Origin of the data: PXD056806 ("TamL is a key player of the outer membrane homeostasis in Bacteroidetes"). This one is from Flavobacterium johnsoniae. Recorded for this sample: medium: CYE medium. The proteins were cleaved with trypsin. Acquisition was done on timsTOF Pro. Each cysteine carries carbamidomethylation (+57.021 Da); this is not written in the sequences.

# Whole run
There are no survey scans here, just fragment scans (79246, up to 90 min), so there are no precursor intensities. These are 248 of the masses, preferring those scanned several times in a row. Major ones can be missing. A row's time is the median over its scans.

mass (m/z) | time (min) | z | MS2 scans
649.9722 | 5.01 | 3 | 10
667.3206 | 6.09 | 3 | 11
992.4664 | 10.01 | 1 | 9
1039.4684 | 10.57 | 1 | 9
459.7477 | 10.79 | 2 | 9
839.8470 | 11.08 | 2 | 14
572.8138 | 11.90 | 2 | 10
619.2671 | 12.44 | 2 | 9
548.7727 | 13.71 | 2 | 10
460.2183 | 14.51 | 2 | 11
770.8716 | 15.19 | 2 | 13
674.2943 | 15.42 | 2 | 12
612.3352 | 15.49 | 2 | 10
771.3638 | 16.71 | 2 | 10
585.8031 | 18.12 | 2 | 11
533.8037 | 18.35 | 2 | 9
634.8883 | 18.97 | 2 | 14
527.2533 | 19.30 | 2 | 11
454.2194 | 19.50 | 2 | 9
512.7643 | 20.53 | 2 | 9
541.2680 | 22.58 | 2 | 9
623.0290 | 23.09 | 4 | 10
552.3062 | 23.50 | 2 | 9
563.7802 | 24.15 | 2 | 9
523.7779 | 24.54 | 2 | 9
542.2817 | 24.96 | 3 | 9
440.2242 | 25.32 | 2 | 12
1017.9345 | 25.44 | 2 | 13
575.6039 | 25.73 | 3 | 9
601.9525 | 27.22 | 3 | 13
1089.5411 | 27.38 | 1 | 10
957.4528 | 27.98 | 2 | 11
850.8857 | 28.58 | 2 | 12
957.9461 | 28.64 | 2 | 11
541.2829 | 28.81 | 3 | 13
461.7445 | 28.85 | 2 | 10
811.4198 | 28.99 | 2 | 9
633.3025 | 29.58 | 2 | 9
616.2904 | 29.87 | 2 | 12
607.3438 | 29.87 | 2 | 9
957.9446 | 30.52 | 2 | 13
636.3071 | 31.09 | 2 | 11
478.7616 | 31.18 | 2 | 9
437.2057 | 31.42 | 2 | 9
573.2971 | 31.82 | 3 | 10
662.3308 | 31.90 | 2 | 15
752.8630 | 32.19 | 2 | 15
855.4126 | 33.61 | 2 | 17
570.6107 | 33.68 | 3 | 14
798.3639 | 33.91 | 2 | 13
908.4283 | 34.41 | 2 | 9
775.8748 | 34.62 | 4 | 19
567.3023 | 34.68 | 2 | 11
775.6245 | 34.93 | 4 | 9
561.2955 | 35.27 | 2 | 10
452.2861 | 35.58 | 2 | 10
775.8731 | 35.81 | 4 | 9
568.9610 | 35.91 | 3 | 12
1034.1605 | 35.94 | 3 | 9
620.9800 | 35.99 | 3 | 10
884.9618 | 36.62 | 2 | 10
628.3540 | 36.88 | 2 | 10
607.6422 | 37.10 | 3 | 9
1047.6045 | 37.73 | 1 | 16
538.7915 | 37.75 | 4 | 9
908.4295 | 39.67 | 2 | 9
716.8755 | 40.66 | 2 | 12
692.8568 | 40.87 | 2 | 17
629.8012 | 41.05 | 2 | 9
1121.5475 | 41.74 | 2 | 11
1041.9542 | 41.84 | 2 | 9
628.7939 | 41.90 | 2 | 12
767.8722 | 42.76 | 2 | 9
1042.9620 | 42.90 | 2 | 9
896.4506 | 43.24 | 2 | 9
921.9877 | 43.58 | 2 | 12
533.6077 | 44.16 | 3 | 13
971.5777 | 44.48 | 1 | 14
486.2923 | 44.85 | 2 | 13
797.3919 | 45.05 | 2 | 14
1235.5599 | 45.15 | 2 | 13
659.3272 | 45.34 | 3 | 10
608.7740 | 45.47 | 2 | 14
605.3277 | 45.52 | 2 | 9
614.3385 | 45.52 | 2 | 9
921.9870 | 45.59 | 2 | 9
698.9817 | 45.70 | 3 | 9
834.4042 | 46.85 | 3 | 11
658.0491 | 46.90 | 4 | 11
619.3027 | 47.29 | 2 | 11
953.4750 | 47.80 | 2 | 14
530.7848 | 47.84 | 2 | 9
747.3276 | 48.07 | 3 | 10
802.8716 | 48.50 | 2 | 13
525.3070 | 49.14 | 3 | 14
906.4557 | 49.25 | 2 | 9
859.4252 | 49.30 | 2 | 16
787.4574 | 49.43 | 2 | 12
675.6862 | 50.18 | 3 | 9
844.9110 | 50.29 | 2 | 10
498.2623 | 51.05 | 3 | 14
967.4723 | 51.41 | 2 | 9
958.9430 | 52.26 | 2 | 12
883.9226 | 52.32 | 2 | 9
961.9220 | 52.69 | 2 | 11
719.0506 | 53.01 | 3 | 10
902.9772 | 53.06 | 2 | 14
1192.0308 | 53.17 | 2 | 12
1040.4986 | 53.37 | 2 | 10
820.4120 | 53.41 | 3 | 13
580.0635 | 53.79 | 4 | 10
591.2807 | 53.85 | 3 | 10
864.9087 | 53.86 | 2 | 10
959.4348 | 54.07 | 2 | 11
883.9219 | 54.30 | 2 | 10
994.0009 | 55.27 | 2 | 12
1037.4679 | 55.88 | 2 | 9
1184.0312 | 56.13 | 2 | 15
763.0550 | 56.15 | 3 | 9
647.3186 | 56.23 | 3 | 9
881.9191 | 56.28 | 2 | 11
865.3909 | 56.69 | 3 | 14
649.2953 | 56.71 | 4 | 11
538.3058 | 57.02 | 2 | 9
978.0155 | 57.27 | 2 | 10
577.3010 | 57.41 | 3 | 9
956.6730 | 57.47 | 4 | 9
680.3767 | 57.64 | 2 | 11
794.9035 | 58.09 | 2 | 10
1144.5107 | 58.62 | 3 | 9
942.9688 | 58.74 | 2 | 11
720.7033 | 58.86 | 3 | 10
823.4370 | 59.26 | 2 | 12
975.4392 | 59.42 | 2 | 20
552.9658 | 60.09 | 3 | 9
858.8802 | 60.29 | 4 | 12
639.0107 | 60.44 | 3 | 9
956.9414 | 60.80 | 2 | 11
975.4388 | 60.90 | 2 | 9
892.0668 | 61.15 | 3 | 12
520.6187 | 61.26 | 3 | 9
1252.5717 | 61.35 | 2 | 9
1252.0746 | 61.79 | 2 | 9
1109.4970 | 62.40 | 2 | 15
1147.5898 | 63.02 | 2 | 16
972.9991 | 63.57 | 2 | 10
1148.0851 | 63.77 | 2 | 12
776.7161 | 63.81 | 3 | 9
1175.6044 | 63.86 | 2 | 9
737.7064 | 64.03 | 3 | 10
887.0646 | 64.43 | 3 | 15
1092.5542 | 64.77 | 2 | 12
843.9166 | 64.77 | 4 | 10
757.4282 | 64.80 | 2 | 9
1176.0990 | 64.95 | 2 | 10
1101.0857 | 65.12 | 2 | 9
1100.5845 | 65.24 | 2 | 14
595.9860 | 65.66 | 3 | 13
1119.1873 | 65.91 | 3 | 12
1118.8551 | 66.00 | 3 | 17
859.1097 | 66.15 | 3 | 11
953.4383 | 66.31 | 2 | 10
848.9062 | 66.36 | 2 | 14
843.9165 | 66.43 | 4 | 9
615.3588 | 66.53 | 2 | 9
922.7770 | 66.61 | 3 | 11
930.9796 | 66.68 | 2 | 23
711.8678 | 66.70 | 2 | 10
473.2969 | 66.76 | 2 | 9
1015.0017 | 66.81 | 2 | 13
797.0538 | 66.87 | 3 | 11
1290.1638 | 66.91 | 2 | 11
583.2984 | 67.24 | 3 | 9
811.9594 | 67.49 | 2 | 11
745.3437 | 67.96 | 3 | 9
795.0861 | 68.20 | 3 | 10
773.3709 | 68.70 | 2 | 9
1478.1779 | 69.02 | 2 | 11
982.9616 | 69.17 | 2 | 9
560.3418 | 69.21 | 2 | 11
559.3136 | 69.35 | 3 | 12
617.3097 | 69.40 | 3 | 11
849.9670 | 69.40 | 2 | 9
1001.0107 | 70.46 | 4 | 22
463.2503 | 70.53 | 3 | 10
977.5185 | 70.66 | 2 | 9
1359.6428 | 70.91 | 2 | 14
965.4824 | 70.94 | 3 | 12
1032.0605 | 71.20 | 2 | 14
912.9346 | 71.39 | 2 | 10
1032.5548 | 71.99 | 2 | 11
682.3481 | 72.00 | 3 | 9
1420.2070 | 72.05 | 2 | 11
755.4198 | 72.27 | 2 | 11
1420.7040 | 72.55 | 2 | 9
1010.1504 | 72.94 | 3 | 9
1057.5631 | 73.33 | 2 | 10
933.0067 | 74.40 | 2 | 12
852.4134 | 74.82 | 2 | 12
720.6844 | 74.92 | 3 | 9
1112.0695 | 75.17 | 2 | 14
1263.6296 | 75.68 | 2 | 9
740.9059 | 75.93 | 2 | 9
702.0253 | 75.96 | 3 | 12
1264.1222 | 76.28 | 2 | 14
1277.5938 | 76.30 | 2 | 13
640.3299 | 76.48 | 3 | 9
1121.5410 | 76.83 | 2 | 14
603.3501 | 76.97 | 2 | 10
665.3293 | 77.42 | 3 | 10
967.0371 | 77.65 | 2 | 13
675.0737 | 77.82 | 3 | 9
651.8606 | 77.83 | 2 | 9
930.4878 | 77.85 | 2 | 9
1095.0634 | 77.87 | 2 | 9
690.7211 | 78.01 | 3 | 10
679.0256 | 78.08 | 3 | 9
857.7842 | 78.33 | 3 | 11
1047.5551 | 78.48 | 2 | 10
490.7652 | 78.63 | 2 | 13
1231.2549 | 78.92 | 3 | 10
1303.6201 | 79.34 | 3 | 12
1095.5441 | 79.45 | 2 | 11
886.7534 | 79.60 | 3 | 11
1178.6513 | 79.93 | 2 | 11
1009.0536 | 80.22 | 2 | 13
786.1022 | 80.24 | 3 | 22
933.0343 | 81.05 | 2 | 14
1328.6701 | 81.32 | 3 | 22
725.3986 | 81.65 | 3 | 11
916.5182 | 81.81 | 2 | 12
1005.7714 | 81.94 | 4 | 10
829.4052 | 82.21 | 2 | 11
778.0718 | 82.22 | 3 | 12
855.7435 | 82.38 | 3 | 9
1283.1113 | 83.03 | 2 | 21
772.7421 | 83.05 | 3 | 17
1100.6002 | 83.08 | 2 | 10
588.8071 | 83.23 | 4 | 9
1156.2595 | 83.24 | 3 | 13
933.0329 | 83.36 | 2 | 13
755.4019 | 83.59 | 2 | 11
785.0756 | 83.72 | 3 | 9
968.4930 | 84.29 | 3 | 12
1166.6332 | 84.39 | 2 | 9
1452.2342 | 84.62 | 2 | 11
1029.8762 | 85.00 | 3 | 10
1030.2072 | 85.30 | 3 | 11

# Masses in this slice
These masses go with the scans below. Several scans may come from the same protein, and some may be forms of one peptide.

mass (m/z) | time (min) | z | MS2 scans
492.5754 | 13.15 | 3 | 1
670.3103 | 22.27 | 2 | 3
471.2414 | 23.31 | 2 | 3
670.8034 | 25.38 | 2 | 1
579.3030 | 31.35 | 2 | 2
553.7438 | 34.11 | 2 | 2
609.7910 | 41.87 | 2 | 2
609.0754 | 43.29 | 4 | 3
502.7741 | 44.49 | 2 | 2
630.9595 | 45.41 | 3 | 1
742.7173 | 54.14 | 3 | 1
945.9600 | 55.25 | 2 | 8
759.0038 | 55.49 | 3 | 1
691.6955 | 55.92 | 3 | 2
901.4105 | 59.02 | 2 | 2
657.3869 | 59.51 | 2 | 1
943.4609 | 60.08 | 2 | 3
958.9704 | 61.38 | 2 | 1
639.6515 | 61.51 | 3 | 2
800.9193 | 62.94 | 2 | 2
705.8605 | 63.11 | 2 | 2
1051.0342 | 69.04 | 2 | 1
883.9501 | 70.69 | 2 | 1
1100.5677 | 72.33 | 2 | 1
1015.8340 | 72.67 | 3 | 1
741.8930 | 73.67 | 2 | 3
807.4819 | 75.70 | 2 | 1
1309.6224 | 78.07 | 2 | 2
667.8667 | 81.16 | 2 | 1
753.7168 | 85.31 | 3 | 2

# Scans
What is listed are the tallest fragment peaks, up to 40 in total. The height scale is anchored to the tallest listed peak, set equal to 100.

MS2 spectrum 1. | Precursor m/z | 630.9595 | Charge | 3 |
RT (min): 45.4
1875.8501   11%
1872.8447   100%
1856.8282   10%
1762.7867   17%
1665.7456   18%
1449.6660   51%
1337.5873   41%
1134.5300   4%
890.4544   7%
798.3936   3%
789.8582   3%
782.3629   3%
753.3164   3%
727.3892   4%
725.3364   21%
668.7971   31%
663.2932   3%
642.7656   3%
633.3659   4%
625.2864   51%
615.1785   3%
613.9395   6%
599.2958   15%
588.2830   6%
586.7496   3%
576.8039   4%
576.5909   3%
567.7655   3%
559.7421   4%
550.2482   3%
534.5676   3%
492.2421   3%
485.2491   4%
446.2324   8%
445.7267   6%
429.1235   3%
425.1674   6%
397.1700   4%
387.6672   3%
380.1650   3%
Peaks accounted for:
y3 485.2491
y4 599.2958
y5 727.3892
y6 890.4544
y6^2 445.7267
y8 1134.5300
y8^2 567.7655
y9^2 625.2864
y10^2 668.7971
y11 1449.6660
y11^2 725.3364
y12^2 789.8582
y13 1665.7456
y14 1762.7867
b4-NH3 425.1674
ID: QPSELSDEDYKNFYR (prob. 90%)
From: Heat shock protein Hsp90 (Fjoh_0260, A5FND0)

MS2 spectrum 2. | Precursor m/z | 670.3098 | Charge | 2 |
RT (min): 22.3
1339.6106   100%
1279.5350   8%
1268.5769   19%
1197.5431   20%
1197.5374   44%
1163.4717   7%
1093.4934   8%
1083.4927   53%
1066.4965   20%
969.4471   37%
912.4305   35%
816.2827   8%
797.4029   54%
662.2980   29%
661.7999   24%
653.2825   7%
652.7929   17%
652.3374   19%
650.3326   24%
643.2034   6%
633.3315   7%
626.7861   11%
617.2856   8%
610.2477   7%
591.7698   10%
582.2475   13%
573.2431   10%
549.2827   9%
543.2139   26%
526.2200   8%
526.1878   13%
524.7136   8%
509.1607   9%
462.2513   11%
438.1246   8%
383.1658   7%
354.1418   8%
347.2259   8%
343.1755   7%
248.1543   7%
Peaks accounted for:
y3 347.2259
y4 462.2513
y5 549.2827
y6 650.3326
y7 797.4029
y8 912.4305
y9 969.4471
y10 1083.4927
y11 1197.5374
y12 1268.5769
b6 543.2139
b4-NH3 354.1418
b6-NH3 526.1878
precursor-NH3^2 661.7999
precursor 1339.6106
precursor-NH3^2 M+1 662.2980
ID: AANNGDFTSDVTK (prob. 99%)
From: Dipeptidyl-peptidase (Fjoh_0416, A5FMW8)

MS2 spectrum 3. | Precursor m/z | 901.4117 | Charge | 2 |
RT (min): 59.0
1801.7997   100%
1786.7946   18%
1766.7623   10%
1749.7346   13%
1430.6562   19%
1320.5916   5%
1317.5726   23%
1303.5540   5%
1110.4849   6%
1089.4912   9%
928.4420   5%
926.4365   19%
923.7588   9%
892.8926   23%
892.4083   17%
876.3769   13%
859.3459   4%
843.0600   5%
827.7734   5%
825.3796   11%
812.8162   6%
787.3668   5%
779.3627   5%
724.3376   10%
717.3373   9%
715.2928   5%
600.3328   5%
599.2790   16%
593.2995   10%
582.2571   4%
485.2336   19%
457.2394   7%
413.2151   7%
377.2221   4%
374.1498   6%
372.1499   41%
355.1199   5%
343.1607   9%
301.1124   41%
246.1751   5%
Peaks accounted for:
y3 377.2221
y5 593.2995
y6 724.3376
y7 825.3796
y8 926.4365
y9 1089.4912
y11 1317.5726
y12 1430.6562
b3 301.1124
b4 372.1499
b5 485.2336
b6 599.2790
b8 876.3769
b4-NH3 355.1199
b6-NH3 582.2571
b8-NH3 859.3459
a5 457.2394
precursor-H2O^2 892.4083
precursor-NH3^2 892.8926
precursor 1801.7997
internal AINN 413.2151
ID: NDAAINNYTTMESMVK (prob. 99%)
From: Dipeptidyl-peptidase (Fjoh_0416, A5FMW8)

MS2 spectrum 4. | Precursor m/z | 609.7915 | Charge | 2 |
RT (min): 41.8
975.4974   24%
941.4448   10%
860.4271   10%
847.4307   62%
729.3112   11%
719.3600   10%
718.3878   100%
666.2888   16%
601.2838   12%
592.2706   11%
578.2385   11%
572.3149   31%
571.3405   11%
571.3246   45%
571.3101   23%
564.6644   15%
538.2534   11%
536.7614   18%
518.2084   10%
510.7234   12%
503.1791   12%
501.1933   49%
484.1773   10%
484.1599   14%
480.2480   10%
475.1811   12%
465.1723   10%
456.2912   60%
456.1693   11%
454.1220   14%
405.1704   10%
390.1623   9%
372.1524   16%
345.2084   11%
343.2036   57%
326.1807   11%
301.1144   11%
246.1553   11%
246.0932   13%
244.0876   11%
Peaks accounted for:
y2 246.1553
y3 343.2036
y4 456.2912
y5 571.3246
y6 718.3878
y7 847.4307
y8 975.4974
b4 372.1524
b5 501.1933
y3-NH3 326.1807
y9-H2O^2 536.7614
b5-NH3 484.1599
precursor-NH3^2 601.2838
internal GDQ 301.1144
ID: AGDQEFDLPAR (prob. 99%)
From: Dipeptidyl-peptidase (Fjoh_0416, A5FMW8)

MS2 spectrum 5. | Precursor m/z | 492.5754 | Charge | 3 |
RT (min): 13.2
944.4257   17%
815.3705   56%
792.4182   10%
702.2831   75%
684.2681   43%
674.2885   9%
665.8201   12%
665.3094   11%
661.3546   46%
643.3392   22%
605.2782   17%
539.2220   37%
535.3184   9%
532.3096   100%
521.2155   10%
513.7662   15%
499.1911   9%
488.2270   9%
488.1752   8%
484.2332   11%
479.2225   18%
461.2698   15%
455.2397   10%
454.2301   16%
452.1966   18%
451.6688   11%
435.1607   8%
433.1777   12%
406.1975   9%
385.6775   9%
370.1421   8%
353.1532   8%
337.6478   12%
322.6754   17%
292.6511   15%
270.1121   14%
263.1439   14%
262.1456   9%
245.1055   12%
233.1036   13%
Peaks accounted for:
y4 461.2698
y5 532.3096
y6 661.3546
b4 452.1966
b5 539.2220
b5^2 270.1121
b6 702.2831
b7 815.3705
b8 944.4257
b12^2 665.3094
y6-H2O 643.3392
b4-NH3 435.1607
b5-H2O 521.2155
b6-H2O 684.2681
a6 674.2885
internal YIE 406.1975
ID: DAQHSYIEAAKDK (prob. 99%)
From: Heat shock protein Hsp90 (Fjoh_0260, A5FND0)

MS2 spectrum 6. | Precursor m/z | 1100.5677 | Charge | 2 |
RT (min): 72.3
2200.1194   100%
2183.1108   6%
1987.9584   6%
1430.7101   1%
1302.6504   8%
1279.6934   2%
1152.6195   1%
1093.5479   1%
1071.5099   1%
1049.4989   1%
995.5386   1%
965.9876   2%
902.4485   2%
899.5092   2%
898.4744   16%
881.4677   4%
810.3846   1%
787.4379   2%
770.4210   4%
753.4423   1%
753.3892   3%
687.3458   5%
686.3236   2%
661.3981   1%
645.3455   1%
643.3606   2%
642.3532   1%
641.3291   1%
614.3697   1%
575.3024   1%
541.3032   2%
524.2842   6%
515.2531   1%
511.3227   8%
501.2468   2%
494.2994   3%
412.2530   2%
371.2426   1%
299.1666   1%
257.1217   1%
Peaks accounted for:
y4 524.2842
y5 687.3458
y8 1049.4989
y11 1302.6504
y12 1430.7101
y16^2 965.9876
y17 1987.9584
b5 511.3227
b6 642.3532
b7 770.4210
b8 898.4744
b9 995.5386
b12 1279.6934
b5-NH3 494.2994
b7-NH3 753.3892
b8-NH3 881.4677
a6 614.3697
precursor 2200.1194
internal IGQI 412.2530
internal QIMQ 501.2468
ID: VIGQIMQQPGVQYAYTTFR (prob. 99%)
From: Hydrophobe/amphiphile efflux-1 (HAE1) family protein (SAMN05444388_104359, A0A1M5MZ37)

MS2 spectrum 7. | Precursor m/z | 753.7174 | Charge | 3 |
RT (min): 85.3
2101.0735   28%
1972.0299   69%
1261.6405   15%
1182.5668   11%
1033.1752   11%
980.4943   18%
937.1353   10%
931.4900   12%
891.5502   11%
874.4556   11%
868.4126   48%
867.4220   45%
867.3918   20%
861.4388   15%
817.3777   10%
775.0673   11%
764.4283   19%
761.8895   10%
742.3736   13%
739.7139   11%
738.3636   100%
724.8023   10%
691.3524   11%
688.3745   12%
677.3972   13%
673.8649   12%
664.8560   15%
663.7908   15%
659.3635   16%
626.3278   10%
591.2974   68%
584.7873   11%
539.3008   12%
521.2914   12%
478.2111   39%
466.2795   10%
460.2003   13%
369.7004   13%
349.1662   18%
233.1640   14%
Peaks accounted for:
y3 349.1662
y4 478.2111
y5 591.2974
y6 738.3636
y7 867.4220
y8 980.4943
y10 1182.5668
y17 1972.0299
y18 2101.0735
b7 764.4283
b10^2 539.3008
y4-H2O 460.2003
b12-H2O 1261.6405
ID: GTEIILHIAEDSLEFLEDSK (prob. 99%)
From: Heat shock protein Hsp90 (Fjoh_0260, A5FND0)

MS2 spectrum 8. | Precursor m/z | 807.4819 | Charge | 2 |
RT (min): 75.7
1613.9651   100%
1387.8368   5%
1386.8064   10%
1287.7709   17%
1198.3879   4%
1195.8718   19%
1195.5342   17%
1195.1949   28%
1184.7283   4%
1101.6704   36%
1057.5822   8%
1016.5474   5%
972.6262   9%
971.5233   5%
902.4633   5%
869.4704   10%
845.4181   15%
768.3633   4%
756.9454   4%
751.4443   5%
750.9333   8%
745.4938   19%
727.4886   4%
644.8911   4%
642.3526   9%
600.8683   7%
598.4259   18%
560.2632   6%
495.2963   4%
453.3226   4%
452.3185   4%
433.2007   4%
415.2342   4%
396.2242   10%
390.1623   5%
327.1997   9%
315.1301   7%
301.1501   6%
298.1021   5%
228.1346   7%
Peaks accounted for:
y5 598.4259
y6 745.4938
y8 972.6262
y9 1101.6704
y10^2 600.8683
y11 1287.7709
y13^2 750.9333
b2 228.1346
b3 327.1997
b6 642.3526
b8 869.4704
b9 1016.5474
b4-H2O 396.2242
b5-H2O 495.2963
precursor 1613.9651
internal NVS 301.1501
ID: INVSVENIFPLIKK (prob. 99%)
From: Heat shock protein Hsp90 (Fjoh_0260, A5FND0)

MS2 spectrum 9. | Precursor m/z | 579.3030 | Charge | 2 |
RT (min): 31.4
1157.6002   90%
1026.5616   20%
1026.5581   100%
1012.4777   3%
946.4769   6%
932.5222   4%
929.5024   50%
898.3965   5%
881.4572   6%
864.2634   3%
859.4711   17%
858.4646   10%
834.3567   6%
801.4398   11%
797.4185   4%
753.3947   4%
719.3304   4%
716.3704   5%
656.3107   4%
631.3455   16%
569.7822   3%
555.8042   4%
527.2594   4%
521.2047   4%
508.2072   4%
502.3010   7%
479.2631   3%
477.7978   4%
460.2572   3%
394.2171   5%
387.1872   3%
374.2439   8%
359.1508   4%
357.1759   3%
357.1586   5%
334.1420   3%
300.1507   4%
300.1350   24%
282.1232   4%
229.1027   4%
Peaks accounted for:
y3 374.2439
y4 502.3010
y5 631.3455
y7 801.4398
y8 858.4646
y9 929.5024
y10 1026.5581
b2 229.1027
b3 300.1350
b4 357.1586
b6 527.2594
b7 656.3107
b9 898.3965
b3-H2O 282.1232
precursor 1157.6002
internal GGIE 357.1759
ID: MPAGGIEQNIK (prob. 99%)
From: Dipeptidyl-peptidase (Fjoh_0416, A5FMW8)

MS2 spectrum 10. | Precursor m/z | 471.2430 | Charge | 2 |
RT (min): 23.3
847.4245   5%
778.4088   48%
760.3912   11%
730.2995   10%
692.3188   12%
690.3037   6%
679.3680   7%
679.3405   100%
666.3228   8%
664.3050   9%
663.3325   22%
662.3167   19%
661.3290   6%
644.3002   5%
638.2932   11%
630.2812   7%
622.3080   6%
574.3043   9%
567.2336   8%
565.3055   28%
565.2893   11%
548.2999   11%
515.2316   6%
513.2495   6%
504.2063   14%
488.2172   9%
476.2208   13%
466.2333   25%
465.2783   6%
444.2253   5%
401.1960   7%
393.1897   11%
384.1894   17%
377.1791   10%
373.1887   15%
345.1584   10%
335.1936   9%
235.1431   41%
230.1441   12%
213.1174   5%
Peaks accounted for:
y3 335.1936
y4 466.2333
y5 565.3055
y6 679.3405
y7 778.4088
b3 377.1791
y6-H2O 661.3290
y6-NH3 662.3167
y7-H2O 760.3912
a2 235.1431
internal NVM 345.1584
internal VNVM 444.2253
ID: YVNVMSTK (prob. 99%)
From: Hydrophobe/amphiphile efflux-1 (HAE1) family protein (SAMN05444388_104359, A0A1M5MZ37)

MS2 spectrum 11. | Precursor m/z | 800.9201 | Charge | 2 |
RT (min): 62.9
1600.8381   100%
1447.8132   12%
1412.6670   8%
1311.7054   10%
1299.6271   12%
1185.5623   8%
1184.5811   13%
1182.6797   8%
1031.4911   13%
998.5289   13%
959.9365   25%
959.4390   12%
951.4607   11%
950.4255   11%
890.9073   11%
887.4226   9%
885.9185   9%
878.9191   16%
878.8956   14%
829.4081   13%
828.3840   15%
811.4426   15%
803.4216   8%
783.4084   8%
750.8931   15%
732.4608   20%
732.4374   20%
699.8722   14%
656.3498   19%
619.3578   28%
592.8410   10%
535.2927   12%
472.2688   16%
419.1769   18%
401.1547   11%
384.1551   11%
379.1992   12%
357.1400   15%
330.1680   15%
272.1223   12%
Peaks accounted for:
y5 619.3578
y6 732.4374
y8 998.5289
y9^2 535.2927
y10 1182.6797
y11 1311.7054
y11^2 656.3498
y12^2 699.8722
b4 419.1769
b3-H2O 272.1223
precursor 1600.8381
internal SEI 330.1680
ID: TTSEIAEHLFLSPR (prob. 99%)
From: Two component transcriptional regulator, LuxR family (Fjoh_0036, A5FNZ8)

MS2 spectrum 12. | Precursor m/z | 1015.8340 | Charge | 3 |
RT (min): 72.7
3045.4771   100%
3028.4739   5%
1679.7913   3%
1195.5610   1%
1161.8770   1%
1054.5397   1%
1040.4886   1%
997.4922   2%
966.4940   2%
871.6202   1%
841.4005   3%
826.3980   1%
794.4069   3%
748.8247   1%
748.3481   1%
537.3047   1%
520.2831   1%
Peaks accounted for:
y4 537.3047
y6 794.4069
y8 966.4940
b13^2 748.3481
b15 1679.7913
b19^2 1040.4886
y4-NH3 520.2831
precursor 3045.4771
ID: EGLVLTNHHCGYNAIAELSTAEQNYLK (prob. 60%) / something unlisted (prob. 40%)
From: Dipeptidyl-peptidase (Fjoh_0416, A5FMW8), if the peptide is right

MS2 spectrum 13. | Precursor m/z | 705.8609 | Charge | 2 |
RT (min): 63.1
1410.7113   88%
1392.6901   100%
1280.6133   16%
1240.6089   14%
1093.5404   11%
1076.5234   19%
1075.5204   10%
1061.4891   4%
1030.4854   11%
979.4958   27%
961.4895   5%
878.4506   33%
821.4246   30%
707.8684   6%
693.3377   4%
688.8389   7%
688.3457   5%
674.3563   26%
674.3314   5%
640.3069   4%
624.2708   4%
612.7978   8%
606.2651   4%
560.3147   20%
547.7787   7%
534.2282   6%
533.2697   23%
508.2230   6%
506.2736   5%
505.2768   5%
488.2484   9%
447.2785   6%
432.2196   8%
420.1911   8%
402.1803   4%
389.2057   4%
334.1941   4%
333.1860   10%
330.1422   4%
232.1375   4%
Peaks accounted for:
y2 232.1375
y3 333.1860
y5 560.3147
y6 674.3563
y7 821.4246
y8 878.4506
y9 979.4958
y10 1093.5404
y11 1240.6089
b4 432.2196
b5 533.2697
y9-H2O 961.4895
y10-H2O 1075.5204
y10-NH3 1076.5234
y12-NH3 1280.6133
y12-H2O^2 640.3069
b10-NH3 1061.4891
a5 505.2768
precursor 1410.7113
ID: IGFNTGFNNLTGR (prob. 99%)
From: Hydrophobe/amphiphile efflux-1 (HAE1) family protein (SAMN05444388_104359, A0A1M5MZ37)

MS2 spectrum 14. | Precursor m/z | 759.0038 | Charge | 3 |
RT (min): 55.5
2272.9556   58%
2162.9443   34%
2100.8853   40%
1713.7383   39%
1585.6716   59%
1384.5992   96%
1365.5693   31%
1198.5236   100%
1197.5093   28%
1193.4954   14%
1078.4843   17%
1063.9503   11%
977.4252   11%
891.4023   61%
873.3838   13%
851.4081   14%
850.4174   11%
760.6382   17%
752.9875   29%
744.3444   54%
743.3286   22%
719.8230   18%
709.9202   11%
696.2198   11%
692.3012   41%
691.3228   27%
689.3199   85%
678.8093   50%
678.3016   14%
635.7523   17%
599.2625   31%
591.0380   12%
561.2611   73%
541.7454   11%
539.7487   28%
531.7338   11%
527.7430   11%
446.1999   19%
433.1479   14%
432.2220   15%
Peaks accounted for: none made
ID: none found
Seems to contain ions of: IGEVHDGAATMDWMAQEQER [z=3] - y3 432.2220, y4 561.2611, y5 689.3199, y7 891.4023, b15 1585.6716, b16 1713.7383

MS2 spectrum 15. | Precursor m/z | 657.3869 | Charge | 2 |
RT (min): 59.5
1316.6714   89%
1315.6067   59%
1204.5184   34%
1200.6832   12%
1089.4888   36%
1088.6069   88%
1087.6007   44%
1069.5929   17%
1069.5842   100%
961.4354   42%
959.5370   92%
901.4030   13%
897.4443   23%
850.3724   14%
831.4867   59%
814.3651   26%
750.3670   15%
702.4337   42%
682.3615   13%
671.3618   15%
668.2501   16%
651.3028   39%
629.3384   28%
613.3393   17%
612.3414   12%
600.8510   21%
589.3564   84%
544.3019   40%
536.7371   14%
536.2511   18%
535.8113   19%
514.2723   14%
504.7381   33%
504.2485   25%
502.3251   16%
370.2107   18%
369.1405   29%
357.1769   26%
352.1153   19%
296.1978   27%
Peaks accounted for:
y4 502.3251
y5 589.3564
y6 702.4337
y7 831.4867
y8 959.5370
y9 1087.6007
y9^2 544.3019
y10 1200.6832
y10^2 600.8510
b5 612.3414
y9-H2O 1069.5929
internal IQQ 370.2107
ID: IIQQEISLIEK (prob. 99%)
From: Dipeptidyl-peptidase (Fjoh_0416, A5FMW8)

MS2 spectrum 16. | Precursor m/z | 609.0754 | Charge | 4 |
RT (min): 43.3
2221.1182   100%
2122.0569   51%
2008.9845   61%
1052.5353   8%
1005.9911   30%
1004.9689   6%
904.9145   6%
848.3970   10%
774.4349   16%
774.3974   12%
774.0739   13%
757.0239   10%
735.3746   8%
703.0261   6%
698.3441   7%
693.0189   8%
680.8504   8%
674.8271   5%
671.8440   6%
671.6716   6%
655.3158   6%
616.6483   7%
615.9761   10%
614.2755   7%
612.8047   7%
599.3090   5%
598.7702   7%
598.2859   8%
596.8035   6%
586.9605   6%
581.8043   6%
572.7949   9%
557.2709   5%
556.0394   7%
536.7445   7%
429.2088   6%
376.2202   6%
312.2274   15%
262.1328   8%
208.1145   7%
Peaks accounted for:
y7 774.4349
y12^2 680.8504
y17^3 615.9761
y18 2008.9845
y19 2122.0569
y20 2221.1182
y20^4 556.0394
y21^3 774.0739
b3 312.2274
y10-NH3^2 572.7949
y12-H2O^2 671.8440
y19-H2O^2 1052.5353
internal NKDA 429.2088
ID: LVVLYAGNKDAQHSYIEAAKDK (prob. 90%)
From: Heat shock protein Hsp90 (Fjoh_0260, A5FND0)

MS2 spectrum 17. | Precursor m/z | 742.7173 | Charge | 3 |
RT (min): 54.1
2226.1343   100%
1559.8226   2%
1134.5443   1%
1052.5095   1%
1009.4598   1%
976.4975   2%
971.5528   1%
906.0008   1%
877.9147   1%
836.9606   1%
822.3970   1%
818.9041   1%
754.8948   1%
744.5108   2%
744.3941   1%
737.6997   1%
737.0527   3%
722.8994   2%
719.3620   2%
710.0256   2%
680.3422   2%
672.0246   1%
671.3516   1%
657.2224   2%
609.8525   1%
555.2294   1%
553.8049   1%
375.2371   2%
Peaks accounted for:
y3 375.2371
y6 719.3620
y8 976.4975
y12^2 722.8994
y13 1559.8226
y14^2 836.9606
b9 1009.4598
b14^2 818.9041
ID: VDSDHIDNLIKKEENTISR (prob. 90%)
From: Heat shock protein Hsp90 (Fjoh_0260, A5FND0)

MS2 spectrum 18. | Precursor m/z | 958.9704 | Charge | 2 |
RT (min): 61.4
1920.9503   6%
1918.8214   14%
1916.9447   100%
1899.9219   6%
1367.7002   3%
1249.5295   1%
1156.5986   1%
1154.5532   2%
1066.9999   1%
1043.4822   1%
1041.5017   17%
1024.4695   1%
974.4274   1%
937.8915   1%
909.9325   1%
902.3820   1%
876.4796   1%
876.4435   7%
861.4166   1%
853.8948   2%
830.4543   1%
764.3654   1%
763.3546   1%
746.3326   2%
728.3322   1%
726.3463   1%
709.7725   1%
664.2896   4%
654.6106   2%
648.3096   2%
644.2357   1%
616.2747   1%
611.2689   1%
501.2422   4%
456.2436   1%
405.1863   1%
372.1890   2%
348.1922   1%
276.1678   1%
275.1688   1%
Peaks accounted for:
y3 501.2422
y4 616.2747
y8 1041.5017
y11 1367.7002
b5 664.2896
b6 763.3546
b7 876.4435
y8-NH3 1024.4695
b6-NH3 746.3326
precursor 1916.9447
internal ENVI 456.2436
ID: EKYENVIPTINDYYR (prob. 90%)
From: Dipeptidyl-peptidase (Fjoh_0416, A5FMW8)

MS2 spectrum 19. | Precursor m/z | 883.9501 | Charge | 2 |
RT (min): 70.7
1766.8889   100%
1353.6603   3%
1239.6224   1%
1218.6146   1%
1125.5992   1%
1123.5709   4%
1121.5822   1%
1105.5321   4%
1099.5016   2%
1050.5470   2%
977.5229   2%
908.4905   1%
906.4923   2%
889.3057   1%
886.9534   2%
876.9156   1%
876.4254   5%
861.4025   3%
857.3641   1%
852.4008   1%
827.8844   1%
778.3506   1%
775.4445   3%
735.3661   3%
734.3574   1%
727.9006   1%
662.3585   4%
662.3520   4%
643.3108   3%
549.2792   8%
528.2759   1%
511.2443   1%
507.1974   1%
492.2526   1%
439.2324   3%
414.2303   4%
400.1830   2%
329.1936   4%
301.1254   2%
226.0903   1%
Peaks accounted for:
y3 329.1936
y4 492.2526
y5 549.2792
y6 662.3585
y7 775.4445
y8 906.4923
y9 977.5229
y11 1239.6224
y12 1353.6603
b4 414.2303
b5 528.2759
b6 643.3108
b8 861.4025
b10 1105.5321
b11 1218.6146
b5-NH3 511.2443
precursor 1766.8889
ID: GVKENDFAMILGYPGR (prob. 99%)
From: Dipeptidyl-peptidase (Fjoh_0416, A5FMW8)

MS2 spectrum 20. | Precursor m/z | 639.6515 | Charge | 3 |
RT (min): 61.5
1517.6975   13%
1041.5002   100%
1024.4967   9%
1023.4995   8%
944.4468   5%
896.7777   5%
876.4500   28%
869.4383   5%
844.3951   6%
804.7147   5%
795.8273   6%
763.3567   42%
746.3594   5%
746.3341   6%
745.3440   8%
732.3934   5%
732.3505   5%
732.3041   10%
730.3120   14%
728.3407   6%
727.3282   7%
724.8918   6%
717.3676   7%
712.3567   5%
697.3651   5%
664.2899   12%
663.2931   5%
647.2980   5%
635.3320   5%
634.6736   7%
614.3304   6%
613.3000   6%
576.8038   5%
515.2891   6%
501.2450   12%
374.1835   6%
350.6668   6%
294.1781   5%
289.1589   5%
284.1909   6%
Same neutral mass as scan 18, at another charge and at about the same time. Shared peaks include that scan's b5, b6, b7, y3 and y8.
Peaks accounted for:
y3 501.2450
y5 730.3120
y7 944.4468
y8 1041.5002
b5 664.2899
b6 763.3567
b7 876.4500
y8-H2O 1023.4995
b6-H2O 745.3440
b6-NH3 746.3341
y8-H2O M+1 1024.4967
ID: EKYENVIPTINDYYR (prob. 90%)
From: Dipeptidyl-peptidase (Fjoh_0416, A5FMW8)

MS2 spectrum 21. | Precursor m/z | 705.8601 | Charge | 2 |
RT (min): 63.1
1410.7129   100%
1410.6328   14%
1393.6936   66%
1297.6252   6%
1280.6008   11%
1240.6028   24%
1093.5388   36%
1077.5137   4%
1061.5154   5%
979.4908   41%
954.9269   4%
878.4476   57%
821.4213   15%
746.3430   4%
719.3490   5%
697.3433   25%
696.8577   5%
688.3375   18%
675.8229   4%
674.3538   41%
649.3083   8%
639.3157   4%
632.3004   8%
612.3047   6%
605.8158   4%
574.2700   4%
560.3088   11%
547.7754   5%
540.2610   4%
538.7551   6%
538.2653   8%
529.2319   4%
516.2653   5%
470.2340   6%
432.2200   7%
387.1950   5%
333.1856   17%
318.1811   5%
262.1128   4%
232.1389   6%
Same precursor as scan 13 and at about the same time. Shared peaks include scan 13's y3, y5, y6, y7, y8, y9, y10 and y11.
Peaks accounted for:
y2 232.1389
y3 333.1856
y5 560.3088
y6 674.3538
y7 821.4213
y8 878.4476
y9 979.4908
y10 1093.5388
y11 1240.6028
y12 1297.6252
y12^2 649.3083
b3 318.1811
b4 432.2200
y10-H2O^2 538.2653
y10-NH3^2 538.7551
y12-NH3 1280.6008
b7-H2O 719.3490
b10-NH3 1061.5154
precursor-H2O^2 696.8577
precursor-NH3^2 697.3433
precursor 1410.7129
ID: IGFNTGFNNLTGR (prob. 99%)
From: Hydrophobe/amphiphile efflux-1 (HAE1) family protein (SAMN05444388_104359, A0A1M5MZ37)

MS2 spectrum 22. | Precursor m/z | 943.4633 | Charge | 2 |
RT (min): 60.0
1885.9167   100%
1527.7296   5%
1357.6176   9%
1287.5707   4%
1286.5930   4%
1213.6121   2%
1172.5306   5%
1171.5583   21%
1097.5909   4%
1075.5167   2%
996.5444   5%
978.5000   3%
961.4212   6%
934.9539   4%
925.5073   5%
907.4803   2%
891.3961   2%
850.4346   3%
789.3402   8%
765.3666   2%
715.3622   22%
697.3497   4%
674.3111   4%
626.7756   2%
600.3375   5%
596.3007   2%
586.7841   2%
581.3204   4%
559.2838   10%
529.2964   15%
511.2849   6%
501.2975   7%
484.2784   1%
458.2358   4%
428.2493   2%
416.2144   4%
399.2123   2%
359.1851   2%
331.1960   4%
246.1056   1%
Peaks accounted for: none made
ID: not identified
Seems to contain ions of: TSGLGIADPIATNDTPEGR [z=2] - b5 416.2144, y4 458.2358, b6 529.2964, y5 559.2838, b7 600.3375, y6 674.3111, b8 715.3622, b12 1097.5909

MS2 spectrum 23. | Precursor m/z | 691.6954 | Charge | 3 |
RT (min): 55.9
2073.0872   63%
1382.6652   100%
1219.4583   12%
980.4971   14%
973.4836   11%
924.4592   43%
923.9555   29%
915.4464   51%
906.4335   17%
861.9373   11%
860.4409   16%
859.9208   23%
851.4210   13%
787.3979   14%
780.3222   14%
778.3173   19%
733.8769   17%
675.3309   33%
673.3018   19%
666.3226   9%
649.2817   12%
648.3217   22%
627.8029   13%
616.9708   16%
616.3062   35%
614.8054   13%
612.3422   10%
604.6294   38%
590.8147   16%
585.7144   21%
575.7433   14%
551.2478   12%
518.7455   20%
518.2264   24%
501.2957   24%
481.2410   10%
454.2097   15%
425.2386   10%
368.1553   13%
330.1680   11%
Compared with scan 15, this peptide measures about 759.31 Da heavier. Recurring here: scan 15's b5. Shifted by that mass, divided by the ion's charge: scan 15's y9^2 to 923.9555 (y16^2 here), y10^2 to 980.4971 (y17^2 here).
Peaks accounted for:
y6 649.2817
y7 778.3173
y8 906.4335
y9^2 518.2264
y15^2 859.9208
y16^2 923.9555
y16^3 616.3062
y17^2 980.4971
b5 612.3422
y12-NH3^2 666.3226
y14-NH3^2 787.3979
y15-NH3^2 851.4210
y16-NH3^2 915.4464
internal EIS 330.1680
y16^2 M+1 924.4592
ID: IIQQEISLIEKENSEN[+0.9840]GK (prob. 75%) / IIQQEISLIEKEN[+0.9840]SENGK (prob. 15%)
From: Dipeptidyl-peptidase (Fjoh_0416, A5FMW8)

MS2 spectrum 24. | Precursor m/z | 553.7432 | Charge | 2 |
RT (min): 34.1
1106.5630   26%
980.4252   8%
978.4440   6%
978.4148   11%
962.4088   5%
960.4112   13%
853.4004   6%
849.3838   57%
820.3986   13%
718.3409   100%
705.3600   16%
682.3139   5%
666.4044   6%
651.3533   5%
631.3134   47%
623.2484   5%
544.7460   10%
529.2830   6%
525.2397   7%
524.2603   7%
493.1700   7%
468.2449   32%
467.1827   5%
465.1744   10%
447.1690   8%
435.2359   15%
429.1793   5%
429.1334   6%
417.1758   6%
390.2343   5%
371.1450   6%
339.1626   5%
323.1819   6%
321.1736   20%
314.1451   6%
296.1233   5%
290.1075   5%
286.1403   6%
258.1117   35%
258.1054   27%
Peaks accounted for:
y3 321.1736
y4 468.2449
y5 631.3134
y6 718.3409
y7 849.3838
y8 978.4148
y9^2 525.2397
b3 258.1054
y8-H2O 960.4112
b4-H2O 371.1450
precursor-H2O^2 544.7460
ID: GAEMSYFSSK (prob. 99%)
From: Dipeptidyl-peptidase (Fjoh_0416, A5FMW8)

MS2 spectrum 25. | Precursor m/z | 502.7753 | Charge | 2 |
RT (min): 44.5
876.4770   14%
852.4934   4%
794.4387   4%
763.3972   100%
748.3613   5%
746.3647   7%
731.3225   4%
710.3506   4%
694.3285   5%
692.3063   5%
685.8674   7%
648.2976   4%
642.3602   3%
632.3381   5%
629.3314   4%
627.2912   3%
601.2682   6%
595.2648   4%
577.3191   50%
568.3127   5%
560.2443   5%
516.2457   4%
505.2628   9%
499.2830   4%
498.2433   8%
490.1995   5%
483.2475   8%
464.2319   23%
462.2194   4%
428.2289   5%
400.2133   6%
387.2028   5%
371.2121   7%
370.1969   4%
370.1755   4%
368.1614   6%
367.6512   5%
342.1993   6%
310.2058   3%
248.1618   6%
Peaks accounted for:
y2 248.1618
y4 464.2319
y5 577.3191
y6 763.3972
y7 876.4770
b4 428.2289
y6-NH3 746.3647
internal WIS 387.2028
internal WISE 516.2457
ID: GAIWISETK (prob. 99%)
From: Hypothetical lipoprotein (Fjoh_3066, A5FFE1)

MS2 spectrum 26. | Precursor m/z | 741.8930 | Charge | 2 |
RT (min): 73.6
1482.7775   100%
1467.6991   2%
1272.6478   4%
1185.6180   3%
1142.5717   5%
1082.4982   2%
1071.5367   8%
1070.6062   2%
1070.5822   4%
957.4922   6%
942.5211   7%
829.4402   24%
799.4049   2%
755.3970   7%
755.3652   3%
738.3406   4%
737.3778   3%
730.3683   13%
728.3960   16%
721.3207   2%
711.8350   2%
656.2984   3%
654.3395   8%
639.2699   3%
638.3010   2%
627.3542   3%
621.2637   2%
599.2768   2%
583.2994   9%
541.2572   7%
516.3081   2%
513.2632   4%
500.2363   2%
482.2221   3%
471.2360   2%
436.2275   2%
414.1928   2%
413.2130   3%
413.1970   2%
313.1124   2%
Peaks accounted for: none made
ID: unidentified
Seems to contain ions of: GVADANQVFFGFGR [z=2] - y4 436.2275, y5 583.2994, b7 656.2984, y6 730.3683, b8 755.3652, y7 829.4402, y8 957.4922, y9 1071.5367, y10 1142.5717

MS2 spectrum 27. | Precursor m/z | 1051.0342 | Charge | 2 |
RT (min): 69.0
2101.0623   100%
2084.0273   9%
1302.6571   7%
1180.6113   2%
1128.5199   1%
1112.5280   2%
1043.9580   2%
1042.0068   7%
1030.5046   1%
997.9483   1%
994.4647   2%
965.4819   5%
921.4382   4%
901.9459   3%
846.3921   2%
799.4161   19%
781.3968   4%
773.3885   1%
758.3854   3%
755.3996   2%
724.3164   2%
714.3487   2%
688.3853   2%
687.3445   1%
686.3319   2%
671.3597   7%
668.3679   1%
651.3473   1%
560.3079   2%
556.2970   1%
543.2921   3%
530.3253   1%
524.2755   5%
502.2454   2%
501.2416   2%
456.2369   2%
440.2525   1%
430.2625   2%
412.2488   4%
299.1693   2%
Compared with scan 6, the neutral mass is about 99.07 Da lighter. Recurring here: that scan's y4, y5 and y11. Moved by the same mass: scan 6's b5 to 412.2488 (b4 here), b6 to 543.2921 (b5 here), b7 to 671.3597 (b6 here), b8 to 799.4161 (b7 here), b12 to 1180.6113 (b11 here).
Peaks accounted for:
y4 524.2755
y5 687.3445
y6 758.3854
y7 921.4382
y11 1302.6571
y15^2 901.9459
b3 299.1693
b4 412.2488
b5 543.2921
b6 671.3597
b7 799.4161
b11 1180.6113
b7-H2O 781.3968
precursor-H2O^2 1042.0068
ID: IGQIMQQPGVQYAYTTFR (prob. 99%)
From: Hydrophobe/amphiphile efflux-1 (HAE1) family protein (SAMN05444388_104359, A0A1M5MZ37)

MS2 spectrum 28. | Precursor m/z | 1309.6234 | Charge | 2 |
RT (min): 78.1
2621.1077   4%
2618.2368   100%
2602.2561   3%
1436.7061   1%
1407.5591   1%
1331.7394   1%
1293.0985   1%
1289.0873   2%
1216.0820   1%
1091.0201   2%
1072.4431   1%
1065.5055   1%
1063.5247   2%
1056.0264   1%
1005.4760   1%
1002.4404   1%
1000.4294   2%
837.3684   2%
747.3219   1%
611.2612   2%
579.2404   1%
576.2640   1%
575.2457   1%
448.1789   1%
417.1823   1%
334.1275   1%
Peaks accounted for:
y5 576.2640
y7 837.3684
y8 1000.4294
b6 611.2612
b8-H2O 747.3219
precursor 2618.2368
ID: TSSYATGPANLGNSLIAYFNENDAK (prob. 60%) / something unlisted (prob. 40%)
From: Dipeptidyl-peptidase (Fjoh_0416, A5FMW8), if the peptide is right

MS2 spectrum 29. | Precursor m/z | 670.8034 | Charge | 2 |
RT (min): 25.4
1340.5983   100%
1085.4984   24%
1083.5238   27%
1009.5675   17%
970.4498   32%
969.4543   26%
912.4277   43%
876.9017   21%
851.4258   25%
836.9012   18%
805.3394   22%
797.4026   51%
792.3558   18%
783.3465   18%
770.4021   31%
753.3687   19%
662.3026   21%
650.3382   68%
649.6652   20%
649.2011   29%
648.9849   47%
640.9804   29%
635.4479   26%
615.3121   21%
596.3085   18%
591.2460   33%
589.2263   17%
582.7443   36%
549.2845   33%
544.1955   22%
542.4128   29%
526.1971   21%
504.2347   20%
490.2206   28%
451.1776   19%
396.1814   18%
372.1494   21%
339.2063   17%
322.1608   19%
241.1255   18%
Against scan 2, this peptide measures about 0.99 Da heavier. The peaks in common include scan 2's y5, y6, y7, y8 and y9. Moved by the same mass: that scan's b6 to 544.1955.
Peaks accounted for:
y5 549.2845
y6 650.3382
y7 797.4026
y8 912.4277
y9 969.4543
b4 372.1494
b6 544.1955
y11-NH3^2 591.2460
b6-H2O 526.1971
precursor 1340.5983
internal DFTS 451.1776
y9 M+1 970.4498
ID: AANN[+0.9840]GDFTSDVTK (prob. 65%) / AAN[+0.9840]NGDFTSDVTK (prob. 25%)
From: Dipeptidyl-peptidase (Fjoh_0416, A5FMW8)

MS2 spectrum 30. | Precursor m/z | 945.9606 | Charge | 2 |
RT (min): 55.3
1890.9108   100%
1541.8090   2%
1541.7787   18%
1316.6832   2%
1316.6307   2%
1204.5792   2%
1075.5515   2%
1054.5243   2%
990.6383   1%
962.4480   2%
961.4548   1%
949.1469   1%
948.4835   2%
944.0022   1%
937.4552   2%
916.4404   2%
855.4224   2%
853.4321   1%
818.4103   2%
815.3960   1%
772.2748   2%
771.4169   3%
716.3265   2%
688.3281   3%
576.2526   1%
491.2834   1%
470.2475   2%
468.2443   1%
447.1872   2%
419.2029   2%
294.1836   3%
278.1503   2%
Peaks accounted for:
y8 961.4548
y13 1541.7787
b4 447.1872
b6 688.3281
y6-NH3 716.3265
y7-NH3 815.3960
precursor 1890.9108
ID: ADYPQLELEVDEDKAR (prob. 90%)
From: Hydrophobe/amphiphile efflux-1 (HAE1) family protein (SAMN05444388_104359, A0A1M5MZ37)

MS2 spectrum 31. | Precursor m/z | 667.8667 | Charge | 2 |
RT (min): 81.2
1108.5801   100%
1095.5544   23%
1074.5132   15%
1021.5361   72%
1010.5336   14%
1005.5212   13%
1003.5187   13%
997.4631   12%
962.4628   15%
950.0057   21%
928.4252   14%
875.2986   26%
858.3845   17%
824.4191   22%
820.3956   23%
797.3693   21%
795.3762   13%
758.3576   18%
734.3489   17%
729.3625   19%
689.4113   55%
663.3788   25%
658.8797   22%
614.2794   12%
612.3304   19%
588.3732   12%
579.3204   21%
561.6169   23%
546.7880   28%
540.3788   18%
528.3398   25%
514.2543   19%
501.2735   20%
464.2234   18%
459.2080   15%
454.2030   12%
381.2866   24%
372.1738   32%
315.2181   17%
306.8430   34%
Peaks accounted for:
y6 795.3762
y8 1021.5361
y9 1108.5801
b5 540.3788
y8-H2O 1003.5187
internal LEE 372.1738
ID: LISLLEEWGFK (prob. 90%)
From: PIN domain-containing protein (Fjoh_3658, A5FDQ3)

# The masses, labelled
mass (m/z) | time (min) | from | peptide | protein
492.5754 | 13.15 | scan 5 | DAQHSYIEAAKDK | Heat shock protein Hsp90 (A5FND0)
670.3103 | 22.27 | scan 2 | AANNGDFTSDVTK | Dipeptidyl-peptidase (A5FMW8)
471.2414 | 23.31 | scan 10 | YVNVMSTK | Hydrophobe/amphiphile efflux-1 (HAE1) family protein (A0A1M5MZ37)
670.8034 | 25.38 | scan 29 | AANN[+0.9840]GDFTSDVTK (site uncertain) | Dipeptidyl-peptidase (A5FMW8)
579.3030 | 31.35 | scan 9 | MPAGGIEQNIK | Dipeptidyl-peptidase (A5FMW8)
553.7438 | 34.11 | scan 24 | GAEMSYFSSK | Dipeptidyl-peptidase (A5FMW8)
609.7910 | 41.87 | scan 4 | AGDQEFDLPAR | Dipeptidyl-peptidase (A5FMW8)
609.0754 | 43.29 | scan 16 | LVVLYAGNKDAQHSYIEAAKDK | Heat shock protein Hsp90 (A5FND0)
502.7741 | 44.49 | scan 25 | GAIWISETK | Hypothetical lipoprotein (A5FFE1)
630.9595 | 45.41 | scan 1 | QPSELSDEDYKNFYR | Heat shock protein Hsp90 (A5FND0)
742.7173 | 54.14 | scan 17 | VDSDHIDNLIKKEENTISR | Heat shock protein Hsp90 (A5FND0)
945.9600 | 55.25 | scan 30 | ADYPQLELEVDEDKAR | Hydrophobe/amphiphile efflux-1 (HAE1) family protein (A0A1M5MZ37)
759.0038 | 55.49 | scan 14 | unknown | -
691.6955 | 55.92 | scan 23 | IIQQEISLIEKENSEN[+0.9840]GK (site uncertain) | Dipeptidyl-peptidase (A5FMW8)
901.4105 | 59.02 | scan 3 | NDAAINNYTTMESMVK | Dipeptidyl-peptidase (A5FMW8)
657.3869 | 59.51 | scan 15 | IIQQEISLIEK | Dipeptidyl-peptidase (A5FMW8)
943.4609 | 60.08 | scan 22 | unknown | -
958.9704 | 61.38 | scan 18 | EKYENVIPTINDYYR | Dipeptidyl-peptidase (A5FMW8)
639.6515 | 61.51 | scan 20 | EKYENVIPTINDYYR | Dipeptidyl-peptidase (A5FMW8)
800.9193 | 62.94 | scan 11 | TTSEIAEHLFLSPR | Two component transcriptional regulator, LuxR family (A5FNZ8)
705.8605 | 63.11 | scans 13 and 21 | IGFNTGFNNLTGR | Hydrophobe/amphiphile efflux-1 (HAE1) family protein (A0A1M5MZ37)
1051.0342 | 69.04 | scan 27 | IGQIMQQPGVQYAYTTFR | Hydrophobe/amphiphile efflux-1 (HAE1) family protein (A0A1M5MZ37)
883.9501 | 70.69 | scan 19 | GVKENDFAMILGYPGR | Dipeptidyl-peptidase (A5FMW8)
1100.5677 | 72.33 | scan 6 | VIGQIMQQPGVQYAYTTFR | Hydrophobe/amphiphile efflux-1 (HAE1) family protein (A0A1M5MZ37)
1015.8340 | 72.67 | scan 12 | EGLVLTNHHCGYNAIAELSTAEQNYLK (uncertain) | Dipeptidyl-peptidase (A5FMW8), if the peptide is right
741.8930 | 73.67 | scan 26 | unknown | -
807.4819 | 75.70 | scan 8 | INVSVENIFPLIKK | Heat shock protein Hsp90 (A5FND0)
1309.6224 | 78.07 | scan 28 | TSSYATGPANLGNSLIAYFNENDAK (uncertain) | Dipeptidyl-peptidase (A5FMW8), if the peptide is right
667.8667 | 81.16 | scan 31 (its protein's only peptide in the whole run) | LISLLEEWGFK | PIN domain-containing protein (A5FDQ3) (rests on one peptide)
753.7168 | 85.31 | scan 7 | GTEIILHIAEDSLEFLEDSK | Heat shock protein Hsp90 (A5FND0)

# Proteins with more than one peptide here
- Scans 1, 5, 7, 8, 16 and 17: 6 peptides of Heat shock protein Hsp90 (Fjoh_0260, A5FND0). These scans cover residues 6-19, 166-185, 241-255, 432-453 and 484-502 of its 627 residues.
- Scans 2, 3, 4, 9, 15, 18, 19, 20, 23, 24 and 29: 9 peptides of Dipeptidyl-peptidase (Fjoh_0416, A5FMW8). These scans cover residues 150-167, 256-271, 276-286, 365-379, 474-496, 585-600 and 604-614 of its 714 residues. Scans 12 and 28 may belong here too.
- Scans 6, 10, 13, 21, 27 and 30: 5 peptides of Hydrophobe/amphiphile efflux-1 (HAE1) family protein (SAMN05444388_104359, A0A1M5MZ37). These scans cover residues 321-328, 519-531 and 706-740 of its 1050 residues.